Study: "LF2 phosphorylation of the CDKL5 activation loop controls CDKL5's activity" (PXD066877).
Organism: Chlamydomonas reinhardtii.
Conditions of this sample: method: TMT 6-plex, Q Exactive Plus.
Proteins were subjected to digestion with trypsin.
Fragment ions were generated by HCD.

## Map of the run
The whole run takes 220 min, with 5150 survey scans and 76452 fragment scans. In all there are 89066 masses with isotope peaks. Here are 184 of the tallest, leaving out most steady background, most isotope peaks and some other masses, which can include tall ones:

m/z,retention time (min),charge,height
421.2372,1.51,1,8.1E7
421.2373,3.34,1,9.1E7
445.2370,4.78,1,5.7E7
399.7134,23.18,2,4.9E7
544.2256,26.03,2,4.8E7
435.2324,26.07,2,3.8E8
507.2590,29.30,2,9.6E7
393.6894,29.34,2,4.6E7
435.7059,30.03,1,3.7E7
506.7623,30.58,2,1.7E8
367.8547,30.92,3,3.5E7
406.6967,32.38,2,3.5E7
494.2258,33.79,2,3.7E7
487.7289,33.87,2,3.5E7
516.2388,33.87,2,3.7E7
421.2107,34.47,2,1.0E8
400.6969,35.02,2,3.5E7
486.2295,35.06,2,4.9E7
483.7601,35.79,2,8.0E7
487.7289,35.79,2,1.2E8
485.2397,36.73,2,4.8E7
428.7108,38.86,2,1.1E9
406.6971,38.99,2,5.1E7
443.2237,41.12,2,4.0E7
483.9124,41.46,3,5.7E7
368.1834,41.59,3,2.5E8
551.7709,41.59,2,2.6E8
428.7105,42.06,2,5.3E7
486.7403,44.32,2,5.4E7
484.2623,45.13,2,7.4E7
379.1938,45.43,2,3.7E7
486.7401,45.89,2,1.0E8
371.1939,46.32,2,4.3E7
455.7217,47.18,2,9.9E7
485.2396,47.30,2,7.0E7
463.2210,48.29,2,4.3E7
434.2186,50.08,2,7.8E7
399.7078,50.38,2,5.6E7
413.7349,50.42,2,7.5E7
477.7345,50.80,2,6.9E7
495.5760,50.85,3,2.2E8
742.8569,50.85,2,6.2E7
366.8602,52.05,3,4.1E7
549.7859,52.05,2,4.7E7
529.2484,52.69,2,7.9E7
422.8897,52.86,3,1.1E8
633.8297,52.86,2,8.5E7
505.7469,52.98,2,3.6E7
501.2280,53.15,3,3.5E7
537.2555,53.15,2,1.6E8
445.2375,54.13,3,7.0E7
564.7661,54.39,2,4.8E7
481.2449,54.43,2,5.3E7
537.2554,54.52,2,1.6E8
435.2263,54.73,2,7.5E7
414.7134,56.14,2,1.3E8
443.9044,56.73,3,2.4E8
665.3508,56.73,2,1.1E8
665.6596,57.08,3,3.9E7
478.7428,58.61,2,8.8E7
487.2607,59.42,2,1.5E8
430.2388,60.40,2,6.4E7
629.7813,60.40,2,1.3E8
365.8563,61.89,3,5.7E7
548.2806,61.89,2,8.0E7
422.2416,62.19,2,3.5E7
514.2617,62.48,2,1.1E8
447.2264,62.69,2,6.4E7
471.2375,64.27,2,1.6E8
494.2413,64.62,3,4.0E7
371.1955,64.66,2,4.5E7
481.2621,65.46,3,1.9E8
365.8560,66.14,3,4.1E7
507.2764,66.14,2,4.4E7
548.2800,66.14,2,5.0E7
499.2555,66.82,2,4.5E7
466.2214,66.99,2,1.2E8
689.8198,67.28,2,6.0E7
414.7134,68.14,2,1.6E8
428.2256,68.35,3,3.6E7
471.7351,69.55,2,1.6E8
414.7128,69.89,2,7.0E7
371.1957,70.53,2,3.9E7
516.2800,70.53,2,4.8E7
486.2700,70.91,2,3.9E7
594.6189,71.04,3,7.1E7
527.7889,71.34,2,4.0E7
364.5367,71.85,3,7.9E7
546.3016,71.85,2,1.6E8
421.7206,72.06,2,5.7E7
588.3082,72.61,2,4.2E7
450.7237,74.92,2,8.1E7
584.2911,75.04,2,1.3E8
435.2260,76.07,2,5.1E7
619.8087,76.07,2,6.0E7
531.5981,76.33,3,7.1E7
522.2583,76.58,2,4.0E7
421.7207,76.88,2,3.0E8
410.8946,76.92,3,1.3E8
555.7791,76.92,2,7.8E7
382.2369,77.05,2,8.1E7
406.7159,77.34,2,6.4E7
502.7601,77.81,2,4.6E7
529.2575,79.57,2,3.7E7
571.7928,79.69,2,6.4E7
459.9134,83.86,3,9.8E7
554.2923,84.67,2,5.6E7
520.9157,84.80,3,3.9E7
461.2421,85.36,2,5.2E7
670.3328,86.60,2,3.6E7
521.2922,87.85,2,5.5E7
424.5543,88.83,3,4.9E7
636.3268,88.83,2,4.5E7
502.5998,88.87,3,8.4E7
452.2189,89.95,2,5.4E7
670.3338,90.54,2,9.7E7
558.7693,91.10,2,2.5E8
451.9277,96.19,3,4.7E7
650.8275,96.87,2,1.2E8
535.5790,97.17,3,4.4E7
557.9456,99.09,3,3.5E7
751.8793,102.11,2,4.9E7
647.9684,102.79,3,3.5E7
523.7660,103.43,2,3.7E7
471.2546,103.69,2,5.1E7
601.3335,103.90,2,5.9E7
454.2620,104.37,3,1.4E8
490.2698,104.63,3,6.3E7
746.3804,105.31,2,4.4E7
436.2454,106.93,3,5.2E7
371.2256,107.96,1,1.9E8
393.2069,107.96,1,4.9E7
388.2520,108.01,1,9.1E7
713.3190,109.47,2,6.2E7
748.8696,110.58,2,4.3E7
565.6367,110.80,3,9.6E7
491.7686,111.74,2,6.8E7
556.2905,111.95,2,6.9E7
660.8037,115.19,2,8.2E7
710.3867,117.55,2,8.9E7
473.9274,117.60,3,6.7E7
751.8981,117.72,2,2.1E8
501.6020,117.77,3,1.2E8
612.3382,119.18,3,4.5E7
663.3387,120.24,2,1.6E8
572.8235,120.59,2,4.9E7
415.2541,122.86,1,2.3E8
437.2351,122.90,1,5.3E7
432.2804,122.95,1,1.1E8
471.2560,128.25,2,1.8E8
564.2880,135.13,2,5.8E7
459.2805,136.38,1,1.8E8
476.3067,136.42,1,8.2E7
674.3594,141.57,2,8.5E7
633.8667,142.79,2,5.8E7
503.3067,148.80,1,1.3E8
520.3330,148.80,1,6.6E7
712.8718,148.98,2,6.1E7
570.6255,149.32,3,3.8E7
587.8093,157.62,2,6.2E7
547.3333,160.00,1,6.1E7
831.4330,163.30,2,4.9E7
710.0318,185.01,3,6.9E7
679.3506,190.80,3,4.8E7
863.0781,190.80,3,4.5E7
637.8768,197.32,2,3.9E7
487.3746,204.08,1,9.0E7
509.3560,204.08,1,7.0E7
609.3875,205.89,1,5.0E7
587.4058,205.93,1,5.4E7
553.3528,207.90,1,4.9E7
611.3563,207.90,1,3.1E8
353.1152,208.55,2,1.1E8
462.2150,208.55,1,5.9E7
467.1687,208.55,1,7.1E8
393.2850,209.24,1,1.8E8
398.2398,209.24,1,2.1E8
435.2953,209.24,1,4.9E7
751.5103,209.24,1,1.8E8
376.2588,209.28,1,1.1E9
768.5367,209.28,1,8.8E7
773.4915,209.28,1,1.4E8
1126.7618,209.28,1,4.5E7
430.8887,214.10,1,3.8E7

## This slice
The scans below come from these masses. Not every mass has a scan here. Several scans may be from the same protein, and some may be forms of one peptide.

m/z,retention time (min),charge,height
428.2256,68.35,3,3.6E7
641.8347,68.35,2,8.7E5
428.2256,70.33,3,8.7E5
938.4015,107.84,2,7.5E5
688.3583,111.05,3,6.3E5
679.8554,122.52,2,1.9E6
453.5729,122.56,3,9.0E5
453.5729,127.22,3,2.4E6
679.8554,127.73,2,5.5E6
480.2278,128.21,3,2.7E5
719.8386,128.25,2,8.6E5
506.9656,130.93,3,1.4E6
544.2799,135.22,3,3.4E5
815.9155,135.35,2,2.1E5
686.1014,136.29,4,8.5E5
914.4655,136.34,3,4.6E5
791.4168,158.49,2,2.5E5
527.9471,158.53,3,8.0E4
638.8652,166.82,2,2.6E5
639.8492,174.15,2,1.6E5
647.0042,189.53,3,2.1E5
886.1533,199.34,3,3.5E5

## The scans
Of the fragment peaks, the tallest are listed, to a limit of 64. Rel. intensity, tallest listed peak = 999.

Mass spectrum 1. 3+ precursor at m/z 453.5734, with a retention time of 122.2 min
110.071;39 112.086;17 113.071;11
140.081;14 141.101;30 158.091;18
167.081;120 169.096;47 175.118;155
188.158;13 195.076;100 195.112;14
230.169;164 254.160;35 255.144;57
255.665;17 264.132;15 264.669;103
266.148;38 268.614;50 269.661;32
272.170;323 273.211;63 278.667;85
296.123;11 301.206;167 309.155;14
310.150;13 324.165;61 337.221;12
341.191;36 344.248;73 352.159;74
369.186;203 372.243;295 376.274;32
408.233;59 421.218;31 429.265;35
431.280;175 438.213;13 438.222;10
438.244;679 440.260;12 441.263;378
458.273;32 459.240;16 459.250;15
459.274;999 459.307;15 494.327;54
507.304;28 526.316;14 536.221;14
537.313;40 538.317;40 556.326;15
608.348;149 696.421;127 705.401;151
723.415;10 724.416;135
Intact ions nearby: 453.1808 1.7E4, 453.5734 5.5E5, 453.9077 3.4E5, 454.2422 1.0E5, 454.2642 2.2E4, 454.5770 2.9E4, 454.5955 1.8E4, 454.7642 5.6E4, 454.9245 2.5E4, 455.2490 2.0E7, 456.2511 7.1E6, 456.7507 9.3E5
Interpreted peaks:
- y1 +R, 175.118
- y2 +P, 272.170
- y4 +PS[+79.9663], 536.221
- y4^2, 268.614
- b1 +[+229.1629]-A, 301.206
- b2 +A, 372.243
- b3 +S, 459.274
- b4 +P, 556.326
- b6 +PA, 724.416
- y1-17, 158.091
- y2-18, 254.160
- y2-17, 255.144
- y3-98, 341.191
- y4-98, 438.244
- y5-98, 537.313
- y6-98, 608.348
- y7-98, 705.401
- b3-18, 441.263
- b4-18, 538.317
- a1, 273.211
- a2, 344.248
- a3, 431.280
- a6, 696.421
- int. PA-28, 141.101
- int. PA, 169.096
- int. PP, 195.112
- int. PPA, 266.148
- imm(R-17), 112.086
- tag ion, 230.169
Candidate: [+229.1629]-AASPPAVPS[+79.9663]PR [0.99]
From: Uncharacterized protein (CHLRE_07g350350v5, A8IU61)

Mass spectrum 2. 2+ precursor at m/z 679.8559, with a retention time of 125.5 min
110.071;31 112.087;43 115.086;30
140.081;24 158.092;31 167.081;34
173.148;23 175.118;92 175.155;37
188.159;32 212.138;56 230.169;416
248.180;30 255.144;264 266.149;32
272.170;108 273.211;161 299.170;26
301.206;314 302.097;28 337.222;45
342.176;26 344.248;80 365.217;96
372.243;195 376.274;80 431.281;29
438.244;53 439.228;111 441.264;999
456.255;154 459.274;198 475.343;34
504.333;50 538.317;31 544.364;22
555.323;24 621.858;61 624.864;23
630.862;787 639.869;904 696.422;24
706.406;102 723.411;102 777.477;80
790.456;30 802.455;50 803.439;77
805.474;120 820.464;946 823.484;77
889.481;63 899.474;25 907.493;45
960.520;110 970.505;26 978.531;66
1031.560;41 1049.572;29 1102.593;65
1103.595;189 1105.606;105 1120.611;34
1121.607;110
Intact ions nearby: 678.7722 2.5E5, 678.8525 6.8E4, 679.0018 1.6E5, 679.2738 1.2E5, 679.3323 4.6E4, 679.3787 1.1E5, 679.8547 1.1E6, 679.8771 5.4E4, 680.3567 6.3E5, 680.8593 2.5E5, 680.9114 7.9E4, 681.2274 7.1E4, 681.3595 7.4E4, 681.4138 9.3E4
Same neutral mass as scan 1, in a different charge state, but 3 min later. A modification may sit on another residue here, which would move the fragments between the two sites. Recurring here: scan 1's b1, b2, y1 and y2.
Interpreted peaks:
- y1 +R, 175.118
- y2 +P, 272.170
- y4 +PS, 456.255
- y5 +V, 555.323
- y7 +PA, 723.411
- y8 +P, 820.464
- b1 +[+229.1629]-A, 301.206
- b2 +A, 372.243
- y1-17, 158.092
- y2-17, 255.144
- y3-17, 342.176
- y4-18, 438.244
- y4-17, 439.228
- y8-18, 802.455
- y8-17, 803.439
- y9-98, 889.481
- y10-98, 960.520
- b3-98, 441.264
- b4-98, 538.317
- b6-98, 706.406
- b7-98, 805.474
- a1, 273.211
- a2, 344.248
- prec-98^2, 630.862
- int. PPA, 266.149
- int. PPAV, 365.217
- imm(R-17), 112.087
- tag ion, 230.169
Candidate: [+229.1629]-AAS[+79.9663]PPAVPSPR [0.99]
From: Uncharacterized protein (CHLRE_07g350350v5, A8IU61)

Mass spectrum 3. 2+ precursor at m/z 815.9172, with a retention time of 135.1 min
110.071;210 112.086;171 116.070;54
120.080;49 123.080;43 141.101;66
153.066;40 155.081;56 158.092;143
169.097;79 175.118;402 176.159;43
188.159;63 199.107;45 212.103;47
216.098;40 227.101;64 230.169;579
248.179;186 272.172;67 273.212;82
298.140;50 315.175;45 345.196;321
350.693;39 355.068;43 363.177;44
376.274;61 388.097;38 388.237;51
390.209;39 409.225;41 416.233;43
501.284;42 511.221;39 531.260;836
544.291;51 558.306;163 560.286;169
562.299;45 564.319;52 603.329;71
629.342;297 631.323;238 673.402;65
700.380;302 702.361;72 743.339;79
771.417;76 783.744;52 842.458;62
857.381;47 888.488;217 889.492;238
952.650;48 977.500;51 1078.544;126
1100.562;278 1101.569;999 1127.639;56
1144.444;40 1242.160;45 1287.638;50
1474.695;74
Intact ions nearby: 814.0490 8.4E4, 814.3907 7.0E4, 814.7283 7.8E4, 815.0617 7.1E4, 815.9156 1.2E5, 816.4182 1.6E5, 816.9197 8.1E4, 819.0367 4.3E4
Interpreted peaks:
- y1 +R, 175.118
- y3 +SQ, 390.209
- y6 +GLL, 673.402
- y8 +NT, 888.488
- y10 +PD, 1100.562
- b1 +[+229.1629]-D, 345.196
- b2 +A, 416.233
- b3 +D, 531.260
- b5 +PD, 743.339
- b6 +N, 857.381
- y1-17, 158.092
- a2, 388.237
- imm(R-17), 112.086
- tag ion, 230.169
- y8 isotope, 889.492
Candidate: [+229.1629]-DADPDNTGLLSQR [0.99]
From: EF-hand domain-containing protein (CHLRE_07g347050v5, A0A2K3DL29)

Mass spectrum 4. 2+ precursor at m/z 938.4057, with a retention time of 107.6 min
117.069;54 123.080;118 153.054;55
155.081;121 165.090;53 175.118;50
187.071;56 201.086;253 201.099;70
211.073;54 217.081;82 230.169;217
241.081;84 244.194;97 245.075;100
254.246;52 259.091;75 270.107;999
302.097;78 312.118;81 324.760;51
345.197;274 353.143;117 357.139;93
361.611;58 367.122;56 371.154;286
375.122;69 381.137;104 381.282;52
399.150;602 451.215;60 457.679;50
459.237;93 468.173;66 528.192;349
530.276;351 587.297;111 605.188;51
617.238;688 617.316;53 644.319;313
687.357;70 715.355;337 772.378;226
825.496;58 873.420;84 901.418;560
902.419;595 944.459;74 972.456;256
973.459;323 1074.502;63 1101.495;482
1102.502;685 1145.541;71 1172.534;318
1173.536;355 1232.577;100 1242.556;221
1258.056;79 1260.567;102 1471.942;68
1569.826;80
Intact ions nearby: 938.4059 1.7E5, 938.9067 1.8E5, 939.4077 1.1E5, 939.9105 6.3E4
Interpreted peaks:
- y6, 617.238
- b1 +[+229.1629]-D, 345.197
- b3 +GG, 459.237
- b4 +A, 530.276
- b5 +G, 587.297
- b6 +G, 644.319
- b7 +A, 715.355
- b8 +G, 772.378
- b9 +E, 901.418
- b10 +A, 972.456
- b11 +E, 1101.495
- b12 +A, 1172.534
- y2-18, 201.086
- a7, 687.357
- a9, 873.420
- a10, 944.459
- int. PGD, 270.107
- int. GDE, 302.097
- int. SPGD, 357.139
- int. PGDE, 399.150
- int. PGDEE, 528.192
- tag ion, 230.169
- b9 isotope, 902.419
- b12 isotope, 1173.536
Candidate: [+229.1629]-DGGAGGAGEAEASPGDEEA [0.99]
From: EF-hand domain-containing protein (CHLRE_07g347050v5, A0A2K3DL29)

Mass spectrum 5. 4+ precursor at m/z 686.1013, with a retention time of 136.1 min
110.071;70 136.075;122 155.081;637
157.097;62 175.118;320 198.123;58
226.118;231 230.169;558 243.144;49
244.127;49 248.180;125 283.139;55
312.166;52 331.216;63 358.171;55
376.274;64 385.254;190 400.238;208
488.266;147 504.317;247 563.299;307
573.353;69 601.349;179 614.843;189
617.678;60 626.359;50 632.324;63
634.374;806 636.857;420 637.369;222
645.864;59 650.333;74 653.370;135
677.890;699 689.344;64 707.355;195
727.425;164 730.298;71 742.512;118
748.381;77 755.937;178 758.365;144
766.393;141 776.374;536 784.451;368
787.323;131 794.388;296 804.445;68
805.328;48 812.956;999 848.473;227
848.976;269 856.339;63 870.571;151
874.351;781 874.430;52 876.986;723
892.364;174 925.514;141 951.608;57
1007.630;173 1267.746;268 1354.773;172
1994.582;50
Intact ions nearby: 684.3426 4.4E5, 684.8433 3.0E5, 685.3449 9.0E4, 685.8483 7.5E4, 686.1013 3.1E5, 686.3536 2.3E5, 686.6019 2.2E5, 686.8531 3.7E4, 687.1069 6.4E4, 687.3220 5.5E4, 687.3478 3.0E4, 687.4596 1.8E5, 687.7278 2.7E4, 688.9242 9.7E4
Interpreted peaks:
- y1 +R, 175.118
- y3 +PL, 385.254
- y4 +K[+229.1629], 742.512
- y5 +Q, 870.571
- y6 +H, 1007.630
- y6^2, 504.317
- y8 +PY, 1267.746
- y8^2, 634.374
- y9 +S, 1354.773
- y9^2, 677.890
- y10^2 +V, 727.425
- y11^2 +G, 755.937
- y12^2 +G, 784.451
- y13^2 +G, 812.956
- y14^2 +A, 848.473
- y15^2 +G, 876.986
- y16^2 +P, 925.514
- b1 +[+229.1629]-T, 331.216
- b5, 805.328
- b6 +S, 892.364
- y13-17^2, 804.445
- b2-98, 400.238
- b3-98, 563.299
- b4-98, 650.333
- b4-18, 730.298
- b5-98, 707.355
- b5-18, 787.323
- b6-98, 794.388
- b6-18, 874.351
- int. PG, 155.081
- int. GV, 157.097
- int. PGA, 226.118
- int. GVS, 244.127
- int. PGAG, 283.139
- imm(H), 110.071
- imm(Y), 136.075
- tag ion, 230.169
- y14^2 isotope, 848.976
Candidate: [+229.1629]-TS[+79.9663]YSGSPGAGGGVSPYHQK[+229.1629]PLR [0.95]
From: Uncharacterized protein (CHLRE_07g350350v5, A8IU61)

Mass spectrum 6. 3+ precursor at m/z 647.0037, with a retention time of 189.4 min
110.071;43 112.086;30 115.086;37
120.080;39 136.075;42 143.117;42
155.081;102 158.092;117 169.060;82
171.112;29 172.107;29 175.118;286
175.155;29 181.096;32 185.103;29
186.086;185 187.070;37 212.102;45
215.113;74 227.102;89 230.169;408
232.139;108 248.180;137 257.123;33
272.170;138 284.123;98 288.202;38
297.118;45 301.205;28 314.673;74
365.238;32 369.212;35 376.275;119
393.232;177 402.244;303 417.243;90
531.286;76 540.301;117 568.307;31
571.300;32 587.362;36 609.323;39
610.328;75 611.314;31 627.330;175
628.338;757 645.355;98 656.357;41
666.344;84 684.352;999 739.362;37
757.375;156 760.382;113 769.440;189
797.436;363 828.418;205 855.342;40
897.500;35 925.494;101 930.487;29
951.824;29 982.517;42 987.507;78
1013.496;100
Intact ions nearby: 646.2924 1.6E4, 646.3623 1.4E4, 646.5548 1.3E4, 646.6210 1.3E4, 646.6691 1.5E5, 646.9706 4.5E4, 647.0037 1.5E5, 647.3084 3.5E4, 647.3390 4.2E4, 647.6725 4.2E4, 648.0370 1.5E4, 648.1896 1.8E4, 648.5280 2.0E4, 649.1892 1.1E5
Interpreted peaks:
- y1 +R, 175.118
- y2 +G, 232.139
- y4 +GL, 402.244
- y5 +E, 531.286
- y6 +P, 628.338
- y6^2, 314.673
- y7 +E, 757.375
- y8 +A, 828.418
- y10 +GQ, 1013.496
- b1 +[+229.1629]-Y, 393.232
- b2 +F, 540.301
- b3 +S, 627.330
- b4 +G, 684.352
- b5 +L, 797.436
- b6 +Q, 925.494
- b7 +G, 982.517
- y1-17, 158.092
- y2-17, 215.113
- y6-18, 610.328
- y6-17, 611.314
- b3-18, 609.323
- b4-18, 666.344
- a1, 365.238
- a4, 656.357
- a5, 769.440
- a6, 897.500
- int. GL-28, 143.117
- int. EG-18, 169.060
- int. GL, 171.112
- int. QG, 186.086
- int. EG, 187.070
- int. EP, 227.102
- int. GQA, 257.123
- int. PEG, 284.123
- imm(R-17), 112.086
- imm(F), 120.080
- imm(Y), 136.075
- tag ion, 230.169
Candidate: [+229.1629]-YFSGLQGQAEPEGLGR with an M+1 precursor [0.99]
From: EF-hand domain-containing protein (CHLRE_07g347050v5, A0A2K3DL29)

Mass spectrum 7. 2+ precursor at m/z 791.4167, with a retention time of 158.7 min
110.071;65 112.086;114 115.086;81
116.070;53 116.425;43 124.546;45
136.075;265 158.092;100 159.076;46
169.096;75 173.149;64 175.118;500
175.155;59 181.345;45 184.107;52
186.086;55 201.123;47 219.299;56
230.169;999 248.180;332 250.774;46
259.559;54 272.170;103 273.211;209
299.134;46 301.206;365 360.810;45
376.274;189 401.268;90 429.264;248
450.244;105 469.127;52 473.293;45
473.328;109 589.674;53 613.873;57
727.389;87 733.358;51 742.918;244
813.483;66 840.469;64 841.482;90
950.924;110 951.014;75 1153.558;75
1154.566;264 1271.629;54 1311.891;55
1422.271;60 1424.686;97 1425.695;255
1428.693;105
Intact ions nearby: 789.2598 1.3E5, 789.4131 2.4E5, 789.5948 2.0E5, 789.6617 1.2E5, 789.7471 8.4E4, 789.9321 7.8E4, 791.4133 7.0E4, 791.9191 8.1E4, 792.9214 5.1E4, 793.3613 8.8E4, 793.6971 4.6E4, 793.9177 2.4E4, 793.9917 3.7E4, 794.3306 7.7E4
Interpreted peaks:
- y1 +R, 175.118
- y4 +FGA, 450.244
- y10, 1153.558
- b1 +[+229.1629]-A, 301.206
- b2 +Q, 429.264
- b5 +PSN, 727.389
- b6 +I, 840.469
- y1-17, 158.092
- a1, 273.211
- a2, 401.268
- int. PSN, 299.134
- imm(R-17), 112.086
- imm(Y), 136.075
- tag ion, 230.169
Candidate: [+229.1629]-AQPSNIYEFGAR [0.99]
From: EF-hand domain-containing protein (CHLRE_07g347050v5, A0A2K3DL29)

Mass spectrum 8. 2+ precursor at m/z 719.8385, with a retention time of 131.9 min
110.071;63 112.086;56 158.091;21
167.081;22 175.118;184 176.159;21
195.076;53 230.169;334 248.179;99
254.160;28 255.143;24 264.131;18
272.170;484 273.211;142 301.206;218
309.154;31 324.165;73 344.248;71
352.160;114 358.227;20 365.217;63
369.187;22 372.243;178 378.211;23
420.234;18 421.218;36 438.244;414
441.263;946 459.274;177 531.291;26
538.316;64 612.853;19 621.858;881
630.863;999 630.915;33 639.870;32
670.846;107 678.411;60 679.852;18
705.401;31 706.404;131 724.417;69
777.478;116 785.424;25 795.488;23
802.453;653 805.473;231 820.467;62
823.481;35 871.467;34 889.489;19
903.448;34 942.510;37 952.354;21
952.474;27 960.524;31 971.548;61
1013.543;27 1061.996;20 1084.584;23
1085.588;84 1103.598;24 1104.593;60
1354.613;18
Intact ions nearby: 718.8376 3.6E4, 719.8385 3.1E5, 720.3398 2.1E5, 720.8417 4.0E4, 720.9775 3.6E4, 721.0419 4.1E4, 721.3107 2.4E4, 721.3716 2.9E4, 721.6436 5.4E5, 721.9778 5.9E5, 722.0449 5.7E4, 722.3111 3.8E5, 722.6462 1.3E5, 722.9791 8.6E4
Relative to scan 1, the neutral mass is about 79.96 Da heavier. Shared peaks include that scan's b1, b2, y1 and y2.
Interpreted peaks:
- y1 +R, 175.118
- y2 +P, 272.170
- b1 +[+229.1629]-A, 301.206
- b2 +A, 372.243
- b7, 903.448
- y1-17, 158.091
- y2-18, 254.160
- y2-17, 255.143
- y4-98, 438.244
- y7-98, 705.401
- y8-98, 802.453
- b3-98, 441.263
- b4-98, 538.316
- b6-98, 706.404
- b7-98, 805.473
- a1, 273.211
- a2, 344.248
- prec-98^2, 670.846
- int. PPAV, 365.217
- imm(R-17), 112.086
- tag ion, 230.169
Candidate: [+229.1629]-AAS[+79.9663]PPAVPS[+79.9663]PR [0.99]
From: Uncharacterized protein (CHLRE_07g350350v5, A8IU61)

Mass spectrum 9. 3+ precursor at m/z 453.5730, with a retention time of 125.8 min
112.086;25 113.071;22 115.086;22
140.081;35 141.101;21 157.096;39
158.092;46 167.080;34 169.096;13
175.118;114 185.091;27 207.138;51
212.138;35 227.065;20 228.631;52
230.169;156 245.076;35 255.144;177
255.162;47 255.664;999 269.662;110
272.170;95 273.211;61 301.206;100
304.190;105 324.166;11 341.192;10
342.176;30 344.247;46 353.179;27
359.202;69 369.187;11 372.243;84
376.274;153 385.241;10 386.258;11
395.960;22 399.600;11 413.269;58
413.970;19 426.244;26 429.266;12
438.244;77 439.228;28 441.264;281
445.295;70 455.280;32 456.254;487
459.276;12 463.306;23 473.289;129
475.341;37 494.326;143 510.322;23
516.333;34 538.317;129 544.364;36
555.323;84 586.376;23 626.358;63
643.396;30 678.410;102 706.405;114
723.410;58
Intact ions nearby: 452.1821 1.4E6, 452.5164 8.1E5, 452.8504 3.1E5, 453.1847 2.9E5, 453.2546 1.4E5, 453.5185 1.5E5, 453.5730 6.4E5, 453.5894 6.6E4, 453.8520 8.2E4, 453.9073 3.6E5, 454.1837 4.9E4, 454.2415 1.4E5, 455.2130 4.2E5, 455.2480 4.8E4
The same neutral mass as scan 2, in a different charge state and at about the same time. The peaks in common include that scan's b1, b2, y1, y2, y4, y5 and y7.
Interpreted peaks:
- y1 +R, 175.118
- y2 +P, 272.170
- y3 +S, 359.202
- y4 +P, 456.254
- y4^2, 228.631
- y5 +V, 555.323
- y6 +A, 626.358
- y7 +P, 723.410
- b1 +[+229.1629]-A, 301.206
- b2 +A, 372.243
- y1-17, 158.092
- y2-17, 255.144
- y3-18, 341.192
- y3-17, 342.176
- y4-18, 438.244
- y4-17, 439.228
- b3-98, 441.264
- b4-98, 538.317
- b6-98, 706.405
- a1, 273.211
- a2, 344.247
- int. PA-28, 141.101
- int. PS-28, 157.096
- int. PS-18, 167.080
- int. PA, 169.096
- int. PS, 185.091
- imm(R-17), 112.086
- tag ion, 230.169
Candidate: [+229.1629]-AAS[+79.9663]PPAVPSPR [0.99]
From: Uncharacterized protein (CHLRE_07g350350v5, A8IU61)

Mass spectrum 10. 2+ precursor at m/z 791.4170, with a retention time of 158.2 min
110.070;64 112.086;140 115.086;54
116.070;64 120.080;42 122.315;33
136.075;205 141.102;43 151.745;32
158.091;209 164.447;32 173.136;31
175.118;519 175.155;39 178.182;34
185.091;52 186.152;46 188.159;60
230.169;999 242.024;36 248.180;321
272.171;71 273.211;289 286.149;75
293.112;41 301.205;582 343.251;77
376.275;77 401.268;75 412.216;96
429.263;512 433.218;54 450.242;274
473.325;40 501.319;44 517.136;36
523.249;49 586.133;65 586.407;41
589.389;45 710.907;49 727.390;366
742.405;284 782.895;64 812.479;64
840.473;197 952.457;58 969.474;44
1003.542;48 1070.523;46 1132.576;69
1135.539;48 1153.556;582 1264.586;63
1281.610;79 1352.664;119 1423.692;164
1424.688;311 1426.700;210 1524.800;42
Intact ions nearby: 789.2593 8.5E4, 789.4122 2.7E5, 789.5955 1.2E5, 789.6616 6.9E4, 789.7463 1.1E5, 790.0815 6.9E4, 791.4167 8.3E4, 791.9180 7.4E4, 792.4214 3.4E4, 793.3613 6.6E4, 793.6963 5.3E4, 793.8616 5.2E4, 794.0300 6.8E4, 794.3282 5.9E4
The same precursor as scan 7. Recurring here: scan 7's b1, b2, b5, b6, y1, y4 and y10.
Interpreted peaks:
- y1 +R, 175.118
- y4 +FGA, 450.242
- y8, 969.474
- y10 +PS, 1153.556
- y11 +Q, 1281.610
- b1 +[+229.1629]-A, 301.205
- b2 +Q, 429.263
- b5 +PSN, 727.390
- b6 +I, 840.473
- b7 +Y, 1003.542
- b8 +E, 1132.576
- y1-17, 158.091
- y3-17, 286.149
- y4-17, 433.218
- y10-18, 1135.539
- y11-17, 1264.586
- a1, 273.211
- a2, 401.268
- a6, 812.479
- prec-17^2, 782.895
- int. PS, 185.091
- int. YE, 293.112
- int. PSNI, 412.216
- imm(R-17), 112.086
- imm(F), 120.080
- imm(Y), 136.075
- tag ion, 230.169
Candidate: [+229.1629]-AQPSNIYEFGAR [0.99]
From: EF-hand domain-containing protein (CHLRE_07g347050v5, A0A2K3DL29)

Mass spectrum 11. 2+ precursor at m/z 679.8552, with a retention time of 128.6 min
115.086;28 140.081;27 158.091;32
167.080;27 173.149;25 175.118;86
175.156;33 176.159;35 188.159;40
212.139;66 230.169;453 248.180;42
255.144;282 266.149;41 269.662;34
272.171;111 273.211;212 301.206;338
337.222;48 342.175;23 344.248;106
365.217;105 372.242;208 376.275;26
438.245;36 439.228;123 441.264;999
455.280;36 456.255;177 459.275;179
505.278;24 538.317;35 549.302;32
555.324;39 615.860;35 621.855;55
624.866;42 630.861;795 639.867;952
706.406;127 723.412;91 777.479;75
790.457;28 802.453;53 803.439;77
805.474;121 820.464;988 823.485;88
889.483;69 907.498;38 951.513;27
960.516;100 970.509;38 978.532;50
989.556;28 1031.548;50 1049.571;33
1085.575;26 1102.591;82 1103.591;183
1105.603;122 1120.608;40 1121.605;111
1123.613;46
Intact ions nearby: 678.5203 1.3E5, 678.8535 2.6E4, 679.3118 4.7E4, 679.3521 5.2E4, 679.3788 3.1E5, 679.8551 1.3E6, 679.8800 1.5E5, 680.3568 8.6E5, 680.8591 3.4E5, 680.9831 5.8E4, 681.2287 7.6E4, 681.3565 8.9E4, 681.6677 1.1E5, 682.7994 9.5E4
Same neutral mass as scan 9, in a different charge state, but 3 min later. Recurring here: scan 9's b1, b2, y1, y2, y4, y5 and y7.
Interpreted peaks:
- y1 +R, 175.118
- y2 +P, 272.171
- y4 +PS, 456.255
- y5 +V, 555.324
- y7 +PA, 723.412
- y8 +P, 820.464
- b1 +[+229.1629]-A, 301.206
- b2 +A, 372.242
- y1-17, 158.091
- y2-17, 255.144
- y3-17, 342.175
- y4-18, 438.245
- y4-17, 439.228
- y8-18, 802.453
- y8-17, 803.439
- y9-98, 889.483
- y10-98, 960.516
- b3-98, 441.264
- b4-98, 538.317
- b6-98, 706.406
- b7-98, 805.474
- b9-98, 989.556
- a1, 273.211
- a2, 344.248
- prec-98^2, 630.861
- int. PPA, 266.149
- int. PPAV, 365.217
- int. PPAVPS, 549.302
- tag ion, 230.169
Candidate: [+229.1629]-AAS[+79.9663]PPAVPSPR [0.99]
From: Uncharacterized protein (CHLRE_07g350350v5, A8IU61)

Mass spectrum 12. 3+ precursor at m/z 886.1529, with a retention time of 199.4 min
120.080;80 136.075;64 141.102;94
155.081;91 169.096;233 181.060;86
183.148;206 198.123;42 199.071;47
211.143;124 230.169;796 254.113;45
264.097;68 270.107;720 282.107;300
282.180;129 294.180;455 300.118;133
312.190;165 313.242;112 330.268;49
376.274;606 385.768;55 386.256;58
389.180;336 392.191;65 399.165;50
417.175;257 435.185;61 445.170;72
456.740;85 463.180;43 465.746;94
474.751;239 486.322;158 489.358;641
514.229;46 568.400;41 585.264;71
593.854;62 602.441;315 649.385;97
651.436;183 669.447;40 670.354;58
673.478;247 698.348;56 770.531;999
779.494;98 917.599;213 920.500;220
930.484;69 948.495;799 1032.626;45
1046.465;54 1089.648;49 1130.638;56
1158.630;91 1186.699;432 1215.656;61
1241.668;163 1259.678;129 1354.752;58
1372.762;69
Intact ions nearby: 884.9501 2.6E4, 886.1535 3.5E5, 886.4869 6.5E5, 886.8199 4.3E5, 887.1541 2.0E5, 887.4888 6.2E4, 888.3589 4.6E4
Interpreted peaks:
- y1 +K[+229.1629], 376.274
- y2 +L, 489.358
- y3 +I, 602.441
- y4 +A, 673.478
- y5 +P, 770.531
- y5^2, 385.768
- y6 +F, 917.599
- y7 +D, 1032.626
- y8 +G, 1089.648
- y9 +P, 1186.699
- y9^2, 593.854
- b6, 1046.465
- b2-98, 199.071
- b3-98, 300.118
- b4-98, 463.180
- b6-98, 948.495
- b6-98^2, 474.751
- b8-98, 1158.630
- b9-98, 1259.678
- b10-98, 1372.762
- int. PA-28, 141.102
- int. PG, 155.081
- int. PA, 169.096
- int. PI-28, 183.148
- int. PI, 211.143
- int. PGD, 270.107
- int. PAI, 282.180
- int. PIT-18, 294.180
- int. PIT, 312.190
- int. PGDF, 417.175
- int. QK[+229.1629], 486.322
- int. PGDFP, 514.229
- int. K[+229.1629]PI, 568.400
- int. PGDFPA, 585.264
- int. YQK[+229.1629], 649.385
- int. K[+229.1629]PIT, 669.447
- imm(F), 120.080
- imm(Y), 136.075
- tag ion, 230.169
Candidate: [+42.0106]-S[+79.9663]STYQK[+229.1629]PITIPGDFPAILK[+229.1629] [0.35]; else [+42.0106]-SS[+79.9663]TYQK[+229.1629]PITIPGDFPAILK[+229.1629] [0.35]; else [+42.0106]-SST[+79.9663]YQK[+229.1629]PITIPGDFPAILK[+229.1629] [0.25]
From: EF-hand domain-containing protein (CHLRE_07g347050v5, A0A2K3DL29)

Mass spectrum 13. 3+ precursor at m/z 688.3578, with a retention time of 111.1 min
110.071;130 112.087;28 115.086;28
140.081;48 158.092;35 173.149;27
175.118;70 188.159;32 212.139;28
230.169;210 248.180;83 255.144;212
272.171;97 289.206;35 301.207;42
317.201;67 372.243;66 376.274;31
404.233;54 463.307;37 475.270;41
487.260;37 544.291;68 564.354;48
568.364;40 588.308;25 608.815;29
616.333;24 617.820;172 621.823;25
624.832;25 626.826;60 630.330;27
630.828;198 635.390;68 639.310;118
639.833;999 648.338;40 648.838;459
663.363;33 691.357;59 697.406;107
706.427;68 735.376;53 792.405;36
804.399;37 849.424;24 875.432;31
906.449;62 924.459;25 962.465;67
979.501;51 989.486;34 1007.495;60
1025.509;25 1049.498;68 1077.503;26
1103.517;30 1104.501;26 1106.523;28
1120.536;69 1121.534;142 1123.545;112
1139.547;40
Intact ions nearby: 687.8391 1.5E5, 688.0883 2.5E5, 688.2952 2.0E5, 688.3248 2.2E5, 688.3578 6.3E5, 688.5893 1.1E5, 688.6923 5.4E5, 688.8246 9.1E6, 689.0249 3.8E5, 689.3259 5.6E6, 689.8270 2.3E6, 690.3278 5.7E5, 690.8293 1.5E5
Interpreted peaks:
- y1 +K[+229.1629], 376.274
- y2 +S, 463.307
- y3 +T, 564.354
- y4 +A, 635.390
- y5 +A, 706.427
- b1 +[+229.1629]-A, 301.207
- b2 +A, 372.243
- b4 +PV, 568.364
- b5 +E, 697.406
- b11-98^2, 630.330
- imm(H), 110.071
- tag ion, 230.169
Candidate: [+229.1629]-AAPVEPASTS[+79.9663]HAATSK[+229.1629] [0.40]; else [+229.1629]-AAPVEPAS[+79.9663]TSHAATSK[+229.1629] [0.30]; else [+229.1629]-AAPVEPAST[+79.9663]SHAATSK[+229.1629] [0.20]
From: EF-hand domain-containing protein (CHLRE_07g347050v5, A0A2K3DL29)

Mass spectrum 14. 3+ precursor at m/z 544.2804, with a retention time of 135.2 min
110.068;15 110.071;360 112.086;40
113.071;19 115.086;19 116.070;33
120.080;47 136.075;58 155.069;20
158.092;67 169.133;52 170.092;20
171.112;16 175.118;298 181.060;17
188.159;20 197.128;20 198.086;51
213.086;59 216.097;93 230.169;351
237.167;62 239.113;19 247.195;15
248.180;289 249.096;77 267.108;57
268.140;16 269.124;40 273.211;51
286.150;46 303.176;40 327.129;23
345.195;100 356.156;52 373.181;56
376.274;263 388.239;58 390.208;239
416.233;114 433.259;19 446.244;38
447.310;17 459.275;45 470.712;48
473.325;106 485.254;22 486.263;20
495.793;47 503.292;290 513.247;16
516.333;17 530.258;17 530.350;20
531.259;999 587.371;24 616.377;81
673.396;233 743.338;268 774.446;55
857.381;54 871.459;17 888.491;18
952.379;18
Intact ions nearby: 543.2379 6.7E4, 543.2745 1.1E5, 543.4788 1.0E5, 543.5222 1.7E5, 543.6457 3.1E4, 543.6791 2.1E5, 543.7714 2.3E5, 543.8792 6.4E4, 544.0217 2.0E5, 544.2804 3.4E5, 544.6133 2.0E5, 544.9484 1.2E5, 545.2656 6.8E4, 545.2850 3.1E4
The same neutral mass as scan 3, at another charge and at about the same time. Recurring here: scan 3's b2, b3, b5, b6, y1, y3, y6 and y8.
Interpreted peaks:
- y1 +R, 175.118
- y2 +Q, 303.176
- y3 +S, 390.208
- y4 +L, 503.292
- y5 +L, 616.377
- y6 +G, 673.396
- y7 +T, 774.446
- y8 +N, 888.491
- b1 +[+229.1629]-D, 345.195
- b2 +A, 416.233
- b3 +D, 531.259
- b5 +PD, 743.338
- b6 +N, 857.381
- y1-17, 158.092
- y2-17, 286.150
- y3-17, 373.181
- y4-17, 486.263
- y8-17, 871.459
- b3-18, 513.247
- a2, 388.239
- int. GL, 171.112
- int. NT-18, 198.086
- int. DP, 213.086
- int. NT, 216.097
- int. PDN, 327.129
- imm(R-17), 112.086
- tag ion, 230.169
Candidate: [+229.1629]-DADPDNTGLLSQR [0.99]
From: EF-hand domain-containing protein (CHLRE_07g347050v5, A0A2K3DL29)

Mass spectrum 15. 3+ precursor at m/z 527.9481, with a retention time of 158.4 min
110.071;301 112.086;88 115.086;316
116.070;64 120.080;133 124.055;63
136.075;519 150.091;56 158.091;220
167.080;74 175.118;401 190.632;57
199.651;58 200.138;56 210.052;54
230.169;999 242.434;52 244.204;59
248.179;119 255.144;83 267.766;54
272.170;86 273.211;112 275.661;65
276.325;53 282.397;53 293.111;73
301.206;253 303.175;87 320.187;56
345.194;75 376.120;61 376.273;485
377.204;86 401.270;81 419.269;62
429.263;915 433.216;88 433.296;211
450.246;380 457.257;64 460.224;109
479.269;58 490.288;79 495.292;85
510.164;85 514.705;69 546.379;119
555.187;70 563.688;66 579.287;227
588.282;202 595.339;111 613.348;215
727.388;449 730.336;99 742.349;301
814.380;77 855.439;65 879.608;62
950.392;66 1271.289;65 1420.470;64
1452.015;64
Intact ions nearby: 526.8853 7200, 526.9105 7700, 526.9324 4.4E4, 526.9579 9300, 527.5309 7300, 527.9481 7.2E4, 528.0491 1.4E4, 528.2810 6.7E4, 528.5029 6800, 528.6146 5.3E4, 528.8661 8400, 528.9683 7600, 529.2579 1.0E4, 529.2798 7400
Same neutral mass as scan 10, at another charge and at about the same time. Shared peaks include that scan's b1, b2, b5, y1 and y4.
Interpreted peaks:
- y1 +R, 175.118
- y3 +GA, 303.175
- y4 +F, 450.246
- y5 +E, 579.287
- y6 +Y, 742.349
- y7 +I, 855.439
- b1 +[+229.1629]-A, 301.206
- b2 +Q, 429.263
- b4 +PS, 613.348
- b5 +N, 727.388
- y1-17, 158.091
- y4-17, 433.216
- b4-18, 595.339
- a1, 273.211
- a2, 401.270
- int. YE, 293.111
- imm(R-17), 112.086
- imm(F), 120.080
- imm(Y), 136.075
- tag ion, 230.169
Candidate: [+229.1629]-AQPSNIYEFGAR [0.99]
From: EF-hand domain-containing protein (CHLRE_07g347050v5, A0A2K3DL29)

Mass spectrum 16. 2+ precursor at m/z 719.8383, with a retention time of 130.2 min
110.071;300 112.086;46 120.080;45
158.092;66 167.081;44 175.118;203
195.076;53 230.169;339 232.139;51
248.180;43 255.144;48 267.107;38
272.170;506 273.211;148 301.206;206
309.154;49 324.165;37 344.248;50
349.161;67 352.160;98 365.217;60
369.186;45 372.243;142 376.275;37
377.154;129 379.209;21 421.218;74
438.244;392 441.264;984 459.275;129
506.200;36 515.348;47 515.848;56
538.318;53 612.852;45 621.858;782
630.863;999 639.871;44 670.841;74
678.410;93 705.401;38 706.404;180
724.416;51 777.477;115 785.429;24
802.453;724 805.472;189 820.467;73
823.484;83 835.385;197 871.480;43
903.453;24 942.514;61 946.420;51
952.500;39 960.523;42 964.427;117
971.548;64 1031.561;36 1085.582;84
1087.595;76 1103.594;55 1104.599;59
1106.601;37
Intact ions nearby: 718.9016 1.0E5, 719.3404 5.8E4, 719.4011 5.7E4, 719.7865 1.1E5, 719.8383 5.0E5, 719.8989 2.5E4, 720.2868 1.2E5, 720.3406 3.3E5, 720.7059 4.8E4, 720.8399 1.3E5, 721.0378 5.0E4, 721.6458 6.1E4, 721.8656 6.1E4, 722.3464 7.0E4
Same precursor as scan 8, but 2 min earlier. Shared peaks include that scan's b1, b2, b7, y1 and y2.
Interpreted peaks:
- y1 +R, 175.118
- y2 +P, 272.170
- b1 +[+229.1629]-A, 301.206
- b2 +A, 372.243
- b7, 903.453
- y1-17, 158.092
- y2-17, 255.144
- y4-98, 438.244
- y7-98, 705.401
- y8-98, 802.453
- b3-98, 441.264
- b4-98, 538.318
- b6-98, 706.404
- b7-98, 805.472
- a1, 273.211
- a2, 344.248
- prec-98^2, 670.841
- int. PPAV, 365.217
- imm(R-17), 112.086
- tag ion, 230.169
Candidate: [+229.1629]-AAS[+79.9663]PPAVPS[+79.9663]PR [0.99]
From: Uncharacterized protein (CHLRE_07g350350v5, A8IU61)

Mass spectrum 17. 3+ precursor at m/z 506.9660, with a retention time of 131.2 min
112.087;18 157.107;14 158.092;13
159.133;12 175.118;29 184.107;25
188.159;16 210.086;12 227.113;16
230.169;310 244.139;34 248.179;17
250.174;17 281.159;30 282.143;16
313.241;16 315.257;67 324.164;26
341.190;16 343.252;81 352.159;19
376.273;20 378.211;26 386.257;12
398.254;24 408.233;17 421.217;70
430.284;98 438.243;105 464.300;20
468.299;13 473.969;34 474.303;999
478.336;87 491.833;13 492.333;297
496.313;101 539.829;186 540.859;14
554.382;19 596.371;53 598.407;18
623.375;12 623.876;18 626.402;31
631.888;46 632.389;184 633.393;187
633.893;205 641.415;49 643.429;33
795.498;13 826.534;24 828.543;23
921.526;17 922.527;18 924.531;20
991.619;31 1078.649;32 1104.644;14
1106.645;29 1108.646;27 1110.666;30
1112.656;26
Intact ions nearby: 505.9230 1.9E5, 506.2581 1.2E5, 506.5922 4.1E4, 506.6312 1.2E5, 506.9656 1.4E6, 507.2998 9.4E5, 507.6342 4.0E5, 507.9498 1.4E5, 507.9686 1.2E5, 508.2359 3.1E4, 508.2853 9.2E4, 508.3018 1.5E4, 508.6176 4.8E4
Interpreted peaks:
- y1 +R, 175.118
- b1 +[+229.1629]-I, 343.252
- b2 +S, 430.284
- b4 +PV, 626.402
- b5^2 +K[+229.1629], 492.333
- b6^2 +P, 540.859
- y1-18, 157.107
- y1-17, 158.092
- y2-98, 244.139
- y3-98, 341.190
- y4-98, 438.243
- y5-98, 795.498
- y5-98^2, 398.254
- y7-98, 991.619
- y7-98^2, 496.313
- y8-98, 1078.649
- y8-98^2, 539.829
- a1, 315.257
- a4, 598.407
- prec-98^3, 474.303
- int. PVK[+229.1629], 554.382
- int. SPVK[+229.1629], 641.415
- imm(R-17), 112.087
- tag ion, 230.169
Candidate: [+229.1629]-ISPVK[+229.1629]PPS[+79.9663]R [0.99]
From: Uncharacterized protein (CHLRE_07g350350v5, A8IU61)

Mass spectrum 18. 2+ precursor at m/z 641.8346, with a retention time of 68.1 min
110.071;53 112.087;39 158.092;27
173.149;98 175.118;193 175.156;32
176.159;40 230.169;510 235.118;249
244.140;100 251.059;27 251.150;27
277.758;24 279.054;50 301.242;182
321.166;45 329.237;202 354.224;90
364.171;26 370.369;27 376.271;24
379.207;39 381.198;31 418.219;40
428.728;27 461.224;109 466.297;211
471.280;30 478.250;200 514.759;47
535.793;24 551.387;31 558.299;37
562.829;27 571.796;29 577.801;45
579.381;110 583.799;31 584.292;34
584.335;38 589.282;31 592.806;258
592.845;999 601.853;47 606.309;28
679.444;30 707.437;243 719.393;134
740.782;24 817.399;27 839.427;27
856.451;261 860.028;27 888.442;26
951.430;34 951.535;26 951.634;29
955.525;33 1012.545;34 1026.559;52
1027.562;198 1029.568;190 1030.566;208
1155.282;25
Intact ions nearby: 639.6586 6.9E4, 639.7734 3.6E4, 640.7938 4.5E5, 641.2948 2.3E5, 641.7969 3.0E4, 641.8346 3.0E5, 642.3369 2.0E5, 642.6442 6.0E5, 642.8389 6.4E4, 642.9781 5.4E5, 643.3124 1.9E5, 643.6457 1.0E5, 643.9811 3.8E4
Interpreted peaks:
- y1 +R, 175.118
- b1 +[+229.1629]-V, 329.237
- b2 +H, 466.297
- b3 +L, 579.381
- b4 +Q, 707.437
- b4^2, 354.224
- b6^2 +PH, 471.280
- y1-17, 158.092
- y2-98, 244.140
- y3-98, 381.198
- y4-98, 478.250
- y5-98, 606.309
- y6-98, 719.393
- y7-98, 856.451
- y7-98^2, 428.728
- a1, 301.242
- a3, 551.387
- a4, 679.444
- prec-98^2, 592.845
- int. PH, 235.118
- int. HL, 251.150
- int. HLQ, 379.207
- imm(H), 110.071
- imm(R-17), 112.087
- tag ion, 230.169
Candidate: [+229.1629]-VHLQPHS[+79.9663]R [0.99]
From: Uncharacterized protein (CHLRE_07g350350v5, A8IU61)

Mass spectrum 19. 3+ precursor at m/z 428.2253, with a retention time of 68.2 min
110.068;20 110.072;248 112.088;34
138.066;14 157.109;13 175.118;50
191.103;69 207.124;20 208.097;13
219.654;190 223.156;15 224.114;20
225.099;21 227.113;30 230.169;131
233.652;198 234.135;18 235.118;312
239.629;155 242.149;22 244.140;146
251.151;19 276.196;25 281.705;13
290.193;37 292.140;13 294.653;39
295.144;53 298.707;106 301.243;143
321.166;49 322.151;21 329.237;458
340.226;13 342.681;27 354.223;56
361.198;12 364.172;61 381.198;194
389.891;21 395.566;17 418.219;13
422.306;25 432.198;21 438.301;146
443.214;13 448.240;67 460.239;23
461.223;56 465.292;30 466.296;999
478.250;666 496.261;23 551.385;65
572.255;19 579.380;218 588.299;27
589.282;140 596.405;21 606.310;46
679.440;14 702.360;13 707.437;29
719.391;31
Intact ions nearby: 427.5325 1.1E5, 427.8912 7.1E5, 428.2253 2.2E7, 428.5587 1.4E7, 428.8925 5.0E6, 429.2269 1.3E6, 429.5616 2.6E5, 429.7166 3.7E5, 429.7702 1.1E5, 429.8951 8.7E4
The same neutral mass as scan 18, in a different charge state and at about the same time. Recurring here: that scan's b1, b2, b3, b4, b4^2 and y1.
Interpreted peaks:
- y1 +R, 175.118
- b1 +[+229.1629]-V, 329.237
- b2 +H, 466.296
- b2^2, 233.652
- b3 +L, 579.380
- b3^2, 290.193
- b4 +Q, 707.437
- b4^2, 354.223
- y1-18, 157.109
- y2-98, 244.140
- y3-98, 381.198
- y3-98^2, 191.103
- y4-98, 478.250
- y4-98^2, 239.629
- y5-98, 606.310
- y6-98, 719.391
- a1, 301.243
- a2, 438.301
- a3, 551.385
- a4, 679.440
- prec-98^3, 395.566
- int. PH-28, 207.124
- int. HL-28, 223.156
- int. PH, 235.118
- int. LQ, 242.149
- int. HL, 251.151
- imm(H), 110.072
- imm(R-17), 112.088
- tag ion, 230.169
Candidate: [+229.1629]-VHLQPHS[+79.9663]R [0.99]
From: Uncharacterized protein (CHLRE_07g350350v5, A8IU61)

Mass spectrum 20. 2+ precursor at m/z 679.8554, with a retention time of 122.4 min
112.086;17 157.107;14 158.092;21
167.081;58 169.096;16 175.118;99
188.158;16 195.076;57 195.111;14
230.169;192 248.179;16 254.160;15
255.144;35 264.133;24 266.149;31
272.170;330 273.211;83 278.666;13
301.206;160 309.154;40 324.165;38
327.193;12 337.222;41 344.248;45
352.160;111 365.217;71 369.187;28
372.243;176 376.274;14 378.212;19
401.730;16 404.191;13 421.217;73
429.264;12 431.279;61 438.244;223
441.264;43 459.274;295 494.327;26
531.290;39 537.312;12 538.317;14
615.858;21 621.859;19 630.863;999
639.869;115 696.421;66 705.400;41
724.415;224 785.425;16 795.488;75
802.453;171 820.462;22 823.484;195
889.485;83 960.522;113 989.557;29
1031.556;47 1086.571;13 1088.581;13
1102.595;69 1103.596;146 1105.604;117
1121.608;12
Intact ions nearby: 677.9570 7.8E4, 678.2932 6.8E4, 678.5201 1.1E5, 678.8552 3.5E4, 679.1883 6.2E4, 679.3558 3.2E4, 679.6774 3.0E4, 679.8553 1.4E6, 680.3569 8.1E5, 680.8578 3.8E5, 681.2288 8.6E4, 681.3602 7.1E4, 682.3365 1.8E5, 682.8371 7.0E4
Same precursor as scan 11, but 6 min earlier. A modification may sit on another residue here, which would move the fragments between the two sites. The peaks in common include scan 11's b1, b2, y1 and y2.
Interpreted peaks:
- y1 +R, 175.118
- y2 +P, 272.170
- b1 +[+229.1629]-A, 301.206
- b2 +A, 372.243
- b3 +S, 459.274
- b6 +PPA, 724.415
- b7 +V, 823.484
- y1-18, 157.107
- y1-17, 158.092
- y2-18, 254.160
- y2-17, 255.144
- y4-98, 438.244
- y5-98, 537.312
- y7-98, 705.400
- y8-98, 802.453
- y8-98^2, 401.730
- y9-98, 889.485
- y10-98, 960.522
- b3-18, 441.264
- b4-18, 538.317
- b9-98, 989.557
- a1, 273.211
- a2, 344.248
- a3, 431.279
- a6, 696.421
- a7, 795.488
- prec-98^2, 630.863
- int. PA, 169.096
- int. PP, 195.111
- int. PPA, 266.149
- int. PPAV, 365.217
- imm(R-17), 112.086
- tag ion, 230.169
Candidate: [+229.1629]-AASPPAVPS[+79.9663]PR [0.99]
From: Uncharacterized protein (CHLRE_07g350350v5, A8IU61)

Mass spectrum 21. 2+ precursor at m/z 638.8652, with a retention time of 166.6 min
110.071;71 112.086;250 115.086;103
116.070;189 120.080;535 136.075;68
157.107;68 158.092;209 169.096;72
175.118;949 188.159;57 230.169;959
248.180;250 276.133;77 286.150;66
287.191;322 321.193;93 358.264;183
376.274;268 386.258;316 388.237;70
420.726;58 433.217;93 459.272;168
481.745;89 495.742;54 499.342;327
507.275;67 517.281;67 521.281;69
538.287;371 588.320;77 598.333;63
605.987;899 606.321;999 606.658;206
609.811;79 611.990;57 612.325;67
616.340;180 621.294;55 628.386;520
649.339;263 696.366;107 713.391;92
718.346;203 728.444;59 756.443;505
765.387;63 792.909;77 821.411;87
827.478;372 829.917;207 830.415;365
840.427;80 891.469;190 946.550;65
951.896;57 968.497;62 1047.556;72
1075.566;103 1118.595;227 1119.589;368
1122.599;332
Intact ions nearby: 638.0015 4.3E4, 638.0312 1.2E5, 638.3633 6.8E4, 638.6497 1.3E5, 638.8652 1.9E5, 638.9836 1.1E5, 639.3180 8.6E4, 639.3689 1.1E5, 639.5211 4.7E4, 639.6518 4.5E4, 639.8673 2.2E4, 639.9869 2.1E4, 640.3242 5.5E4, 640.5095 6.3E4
Interpreted peaks:
- y1 +R, 175.118
- y4 +AFQ, 521.281
- y5 +Q, 649.339
- y7 +LE, 891.469
- b1 +[+229.1629]-G, 287.191
- b2 +V, 386.258
- b3 +L, 499.342
- b4 +E, 628.386
- b5 +Q, 756.443
- b6 +A, 827.478
- y1-18, 157.107
- y1-17, 158.092
- y2-17, 286.150
- y3-17, 433.217
- a2, 358.264
- a5, 728.444
- imm(R-17), 112.086
- imm(F), 120.080
- tag ion, 230.169
Candidate: [+229.1629]-GVLEQAFQR [0.99]
From: EF-hand domain-containing protein (CHLRE_07g347050v5, A0A2K3DL29)

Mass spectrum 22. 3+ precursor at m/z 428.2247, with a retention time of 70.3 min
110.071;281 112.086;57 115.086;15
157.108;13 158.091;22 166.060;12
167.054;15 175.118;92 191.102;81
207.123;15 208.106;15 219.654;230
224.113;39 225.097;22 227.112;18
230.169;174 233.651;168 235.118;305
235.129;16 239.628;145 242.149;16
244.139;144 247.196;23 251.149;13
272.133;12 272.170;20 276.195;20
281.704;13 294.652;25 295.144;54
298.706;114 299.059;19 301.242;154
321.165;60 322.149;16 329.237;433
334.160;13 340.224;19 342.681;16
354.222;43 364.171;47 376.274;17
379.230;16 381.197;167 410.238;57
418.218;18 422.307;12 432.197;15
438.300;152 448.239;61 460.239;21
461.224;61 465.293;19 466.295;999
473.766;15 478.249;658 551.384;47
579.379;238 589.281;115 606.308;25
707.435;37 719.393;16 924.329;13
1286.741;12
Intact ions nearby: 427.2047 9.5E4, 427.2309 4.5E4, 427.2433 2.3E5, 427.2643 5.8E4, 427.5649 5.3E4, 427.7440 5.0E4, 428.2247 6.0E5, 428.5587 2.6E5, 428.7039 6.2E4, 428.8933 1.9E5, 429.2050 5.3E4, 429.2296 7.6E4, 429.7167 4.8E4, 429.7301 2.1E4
Same precursor as scan 19, but 2 min later. Shared peaks include that scan's b1, b2, b2^2, b3, b4, b4^2 and y1.
Interpreted peaks:
- y1 +R, 175.118
- b1 +[+229.1629]-V, 329.237
- b2 +H, 466.295
- b2^2, 233.651
- b3 +L, 579.379
- b4 +Q, 707.435
- b4^2, 354.222
- y1-18, 157.108
- y1-17, 158.091
- y2-98, 244.139
- y3-98, 381.197
- y3-98^2, 191.102
- y4-98, 478.249
- y4-98^2, 239.628
- y5-98, 606.308
- y6-98, 719.393
- a1, 301.242
- a2, 438.300
- a3, 551.384
- int. PH-28, 207.123
- int. PH, 235.118
- int. LQ, 242.149
- int. HL, 251.149
- imm(H), 110.071
- imm(R-17), 112.086
- tag ion, 230.169
Candidate: [+229.1629]-VHLQPHS[+79.9663]R [0.99]
From: Uncharacterized protein (CHLRE_07g350350v5, A8IU61)

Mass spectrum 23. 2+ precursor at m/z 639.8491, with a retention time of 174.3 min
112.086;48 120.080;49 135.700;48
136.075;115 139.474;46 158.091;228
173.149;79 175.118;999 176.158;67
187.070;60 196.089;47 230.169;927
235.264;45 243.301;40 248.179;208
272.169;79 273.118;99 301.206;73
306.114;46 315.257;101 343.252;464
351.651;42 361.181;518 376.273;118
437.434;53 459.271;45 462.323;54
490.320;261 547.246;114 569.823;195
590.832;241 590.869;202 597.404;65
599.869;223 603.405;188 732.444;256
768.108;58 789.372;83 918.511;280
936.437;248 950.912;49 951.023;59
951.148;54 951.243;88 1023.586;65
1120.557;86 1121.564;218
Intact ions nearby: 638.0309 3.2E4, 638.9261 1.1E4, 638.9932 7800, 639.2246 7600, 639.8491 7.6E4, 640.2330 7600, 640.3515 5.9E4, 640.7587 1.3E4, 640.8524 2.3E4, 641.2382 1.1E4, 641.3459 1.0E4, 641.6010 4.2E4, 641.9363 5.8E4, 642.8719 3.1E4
Interpreted peaks:
- y1 +R, 175.118
- y3 +AD, 361.181
- y5 +AD, 547.246
- y7 +IE, 789.372
- y8 +F, 936.437
- b1 +[+229.1629]-L, 343.252
- b2 +F, 490.320
- b3 +I, 603.405
- b4 +E, 732.444
- b6 +AD, 918.511
- y1-17, 158.091
- y2-17, 273.118
- a1, 315.257
- a2, 462.323
- int. AD, 187.070
- imm(R-17), 112.086
- imm(F), 120.080
- tag ion, 230.169
Candidate: [+229.1629]-LFIEADADR [0.99]
From: EF-hand domain-containing protein (CHLRE_07g347050v5, A0A2K3DL29)

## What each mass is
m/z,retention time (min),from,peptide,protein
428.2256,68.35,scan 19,[+229.1629]-VHLQPHS[+79.9663]R,Uncharacterized protein (A8IU61)
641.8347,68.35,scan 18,[+229.1629]-VHLQPHS[+79.9663]R,Uncharacterized protein (A8IU61)
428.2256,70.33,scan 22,[+229.1629]-VHLQPHS[+79.9663]R,Uncharacterized protein (A8IU61)
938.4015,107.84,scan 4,[+229.1629]-DGGAGGAGEAEASPGDEEA,EF-hand domain-containing protein (A0A2K3DL29)
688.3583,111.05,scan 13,[+229.1629]-AAPVEPASTS[+79.9663]HAATSK[+229.1629] (site uncertain),EF-hand domain-containing protein (A0A2K3DL29)
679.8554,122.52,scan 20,[+229.1629]-AASPPAVPS[+79.9663]PR,Uncharacterized protein (A8IU61)
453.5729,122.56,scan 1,[+229.1629]-AASPPAVPS[+79.9663]PR,Uncharacterized protein (A8IU61)
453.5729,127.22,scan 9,[+229.1629]-AAS[+79.9663]PPAVPSPR,Uncharacterized protein (A8IU61)
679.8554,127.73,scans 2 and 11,[+229.1629]-AAS[+79.9663]PPAVPSPR,Uncharacterized protein (A8IU61)
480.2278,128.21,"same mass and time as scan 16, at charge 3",[+229.1629]-AAS[+79.9663]PPAVPS[+79.9663]PR,Uncharacterized protein (A8IU61)
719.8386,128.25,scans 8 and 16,[+229.1629]-AAS[+79.9663]PPAVPS[+79.9663]PR,Uncharacterized protein (A8IU61)
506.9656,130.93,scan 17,[+229.1629]-ISPVK[+229.1629]PPS[+79.9663]R,Uncharacterized protein (A8IU61)
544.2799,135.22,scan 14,[+229.1629]-DADPDNTGLLSQR,EF-hand domain-containing protein (A0A2K3DL29)
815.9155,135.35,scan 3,[+229.1629]-DADPDNTGLLSQR,EF-hand domain-containing protein (A0A2K3DL29)
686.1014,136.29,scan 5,[+229.1629]-TS[+79.9663]YSGSPGAGGGVSPYHQK[+229.1629]PLR,Uncharacterized protein (A8IU61)
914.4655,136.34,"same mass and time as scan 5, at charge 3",[+229.1629]-TS[+79.9663]YSGSPGAGGGVSPYHQK[+229.1629]PLR,Uncharacterized protein (A8IU61)
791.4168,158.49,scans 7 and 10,[+229.1629]-AQPSNIYEFGAR,EF-hand domain-containing protein (A0A2K3DL29)
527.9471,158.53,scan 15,[+229.1629]-AQPSNIYEFGAR,EF-hand domain-containing protein (A0A2K3DL29)
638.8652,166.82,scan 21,[+229.1629]-GVLEQAFQR,EF-hand domain-containing protein (A0A2K3DL29)
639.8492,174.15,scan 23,[+229.1629]-LFIEADADR,EF-hand domain-containing protein (A0A2K3DL29)
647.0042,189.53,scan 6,[+229.1629]-YFSGLQGQAEPEGLGR with an M+1 precursor,EF-hand domain-containing protein (A0A2K3DL29)
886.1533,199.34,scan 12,[+42.0106]-S[+79.9663]STYQK[+229.1629]PITIPGDFPAILK[+229.1629] (site uncertain),EF-hand domain-containing protein (A0A2K3DL29)

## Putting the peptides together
- Scans 1, 2, 5, 8, 9, 11, 16, 17, 18, 19, 20 and 22: 4 peptides of Uncharacterized protein (CHLRE_07g350350v5, A8IU61). These scans cover residues 297-318, 583-593, 780-788 and 923-930 of its 1301 residues.
- Scans 3, 4, 6, 7, 10, 12, 13, 14, 15, 21 and 23: 8 peptides of EF-hand domain-containing protein (CHLRE_07g347050v5, A0A2K3DL29). These scans cover residues 2-20, 29-72, 100-108, 296-308, 395-403 and 482-500 of its 500 residues.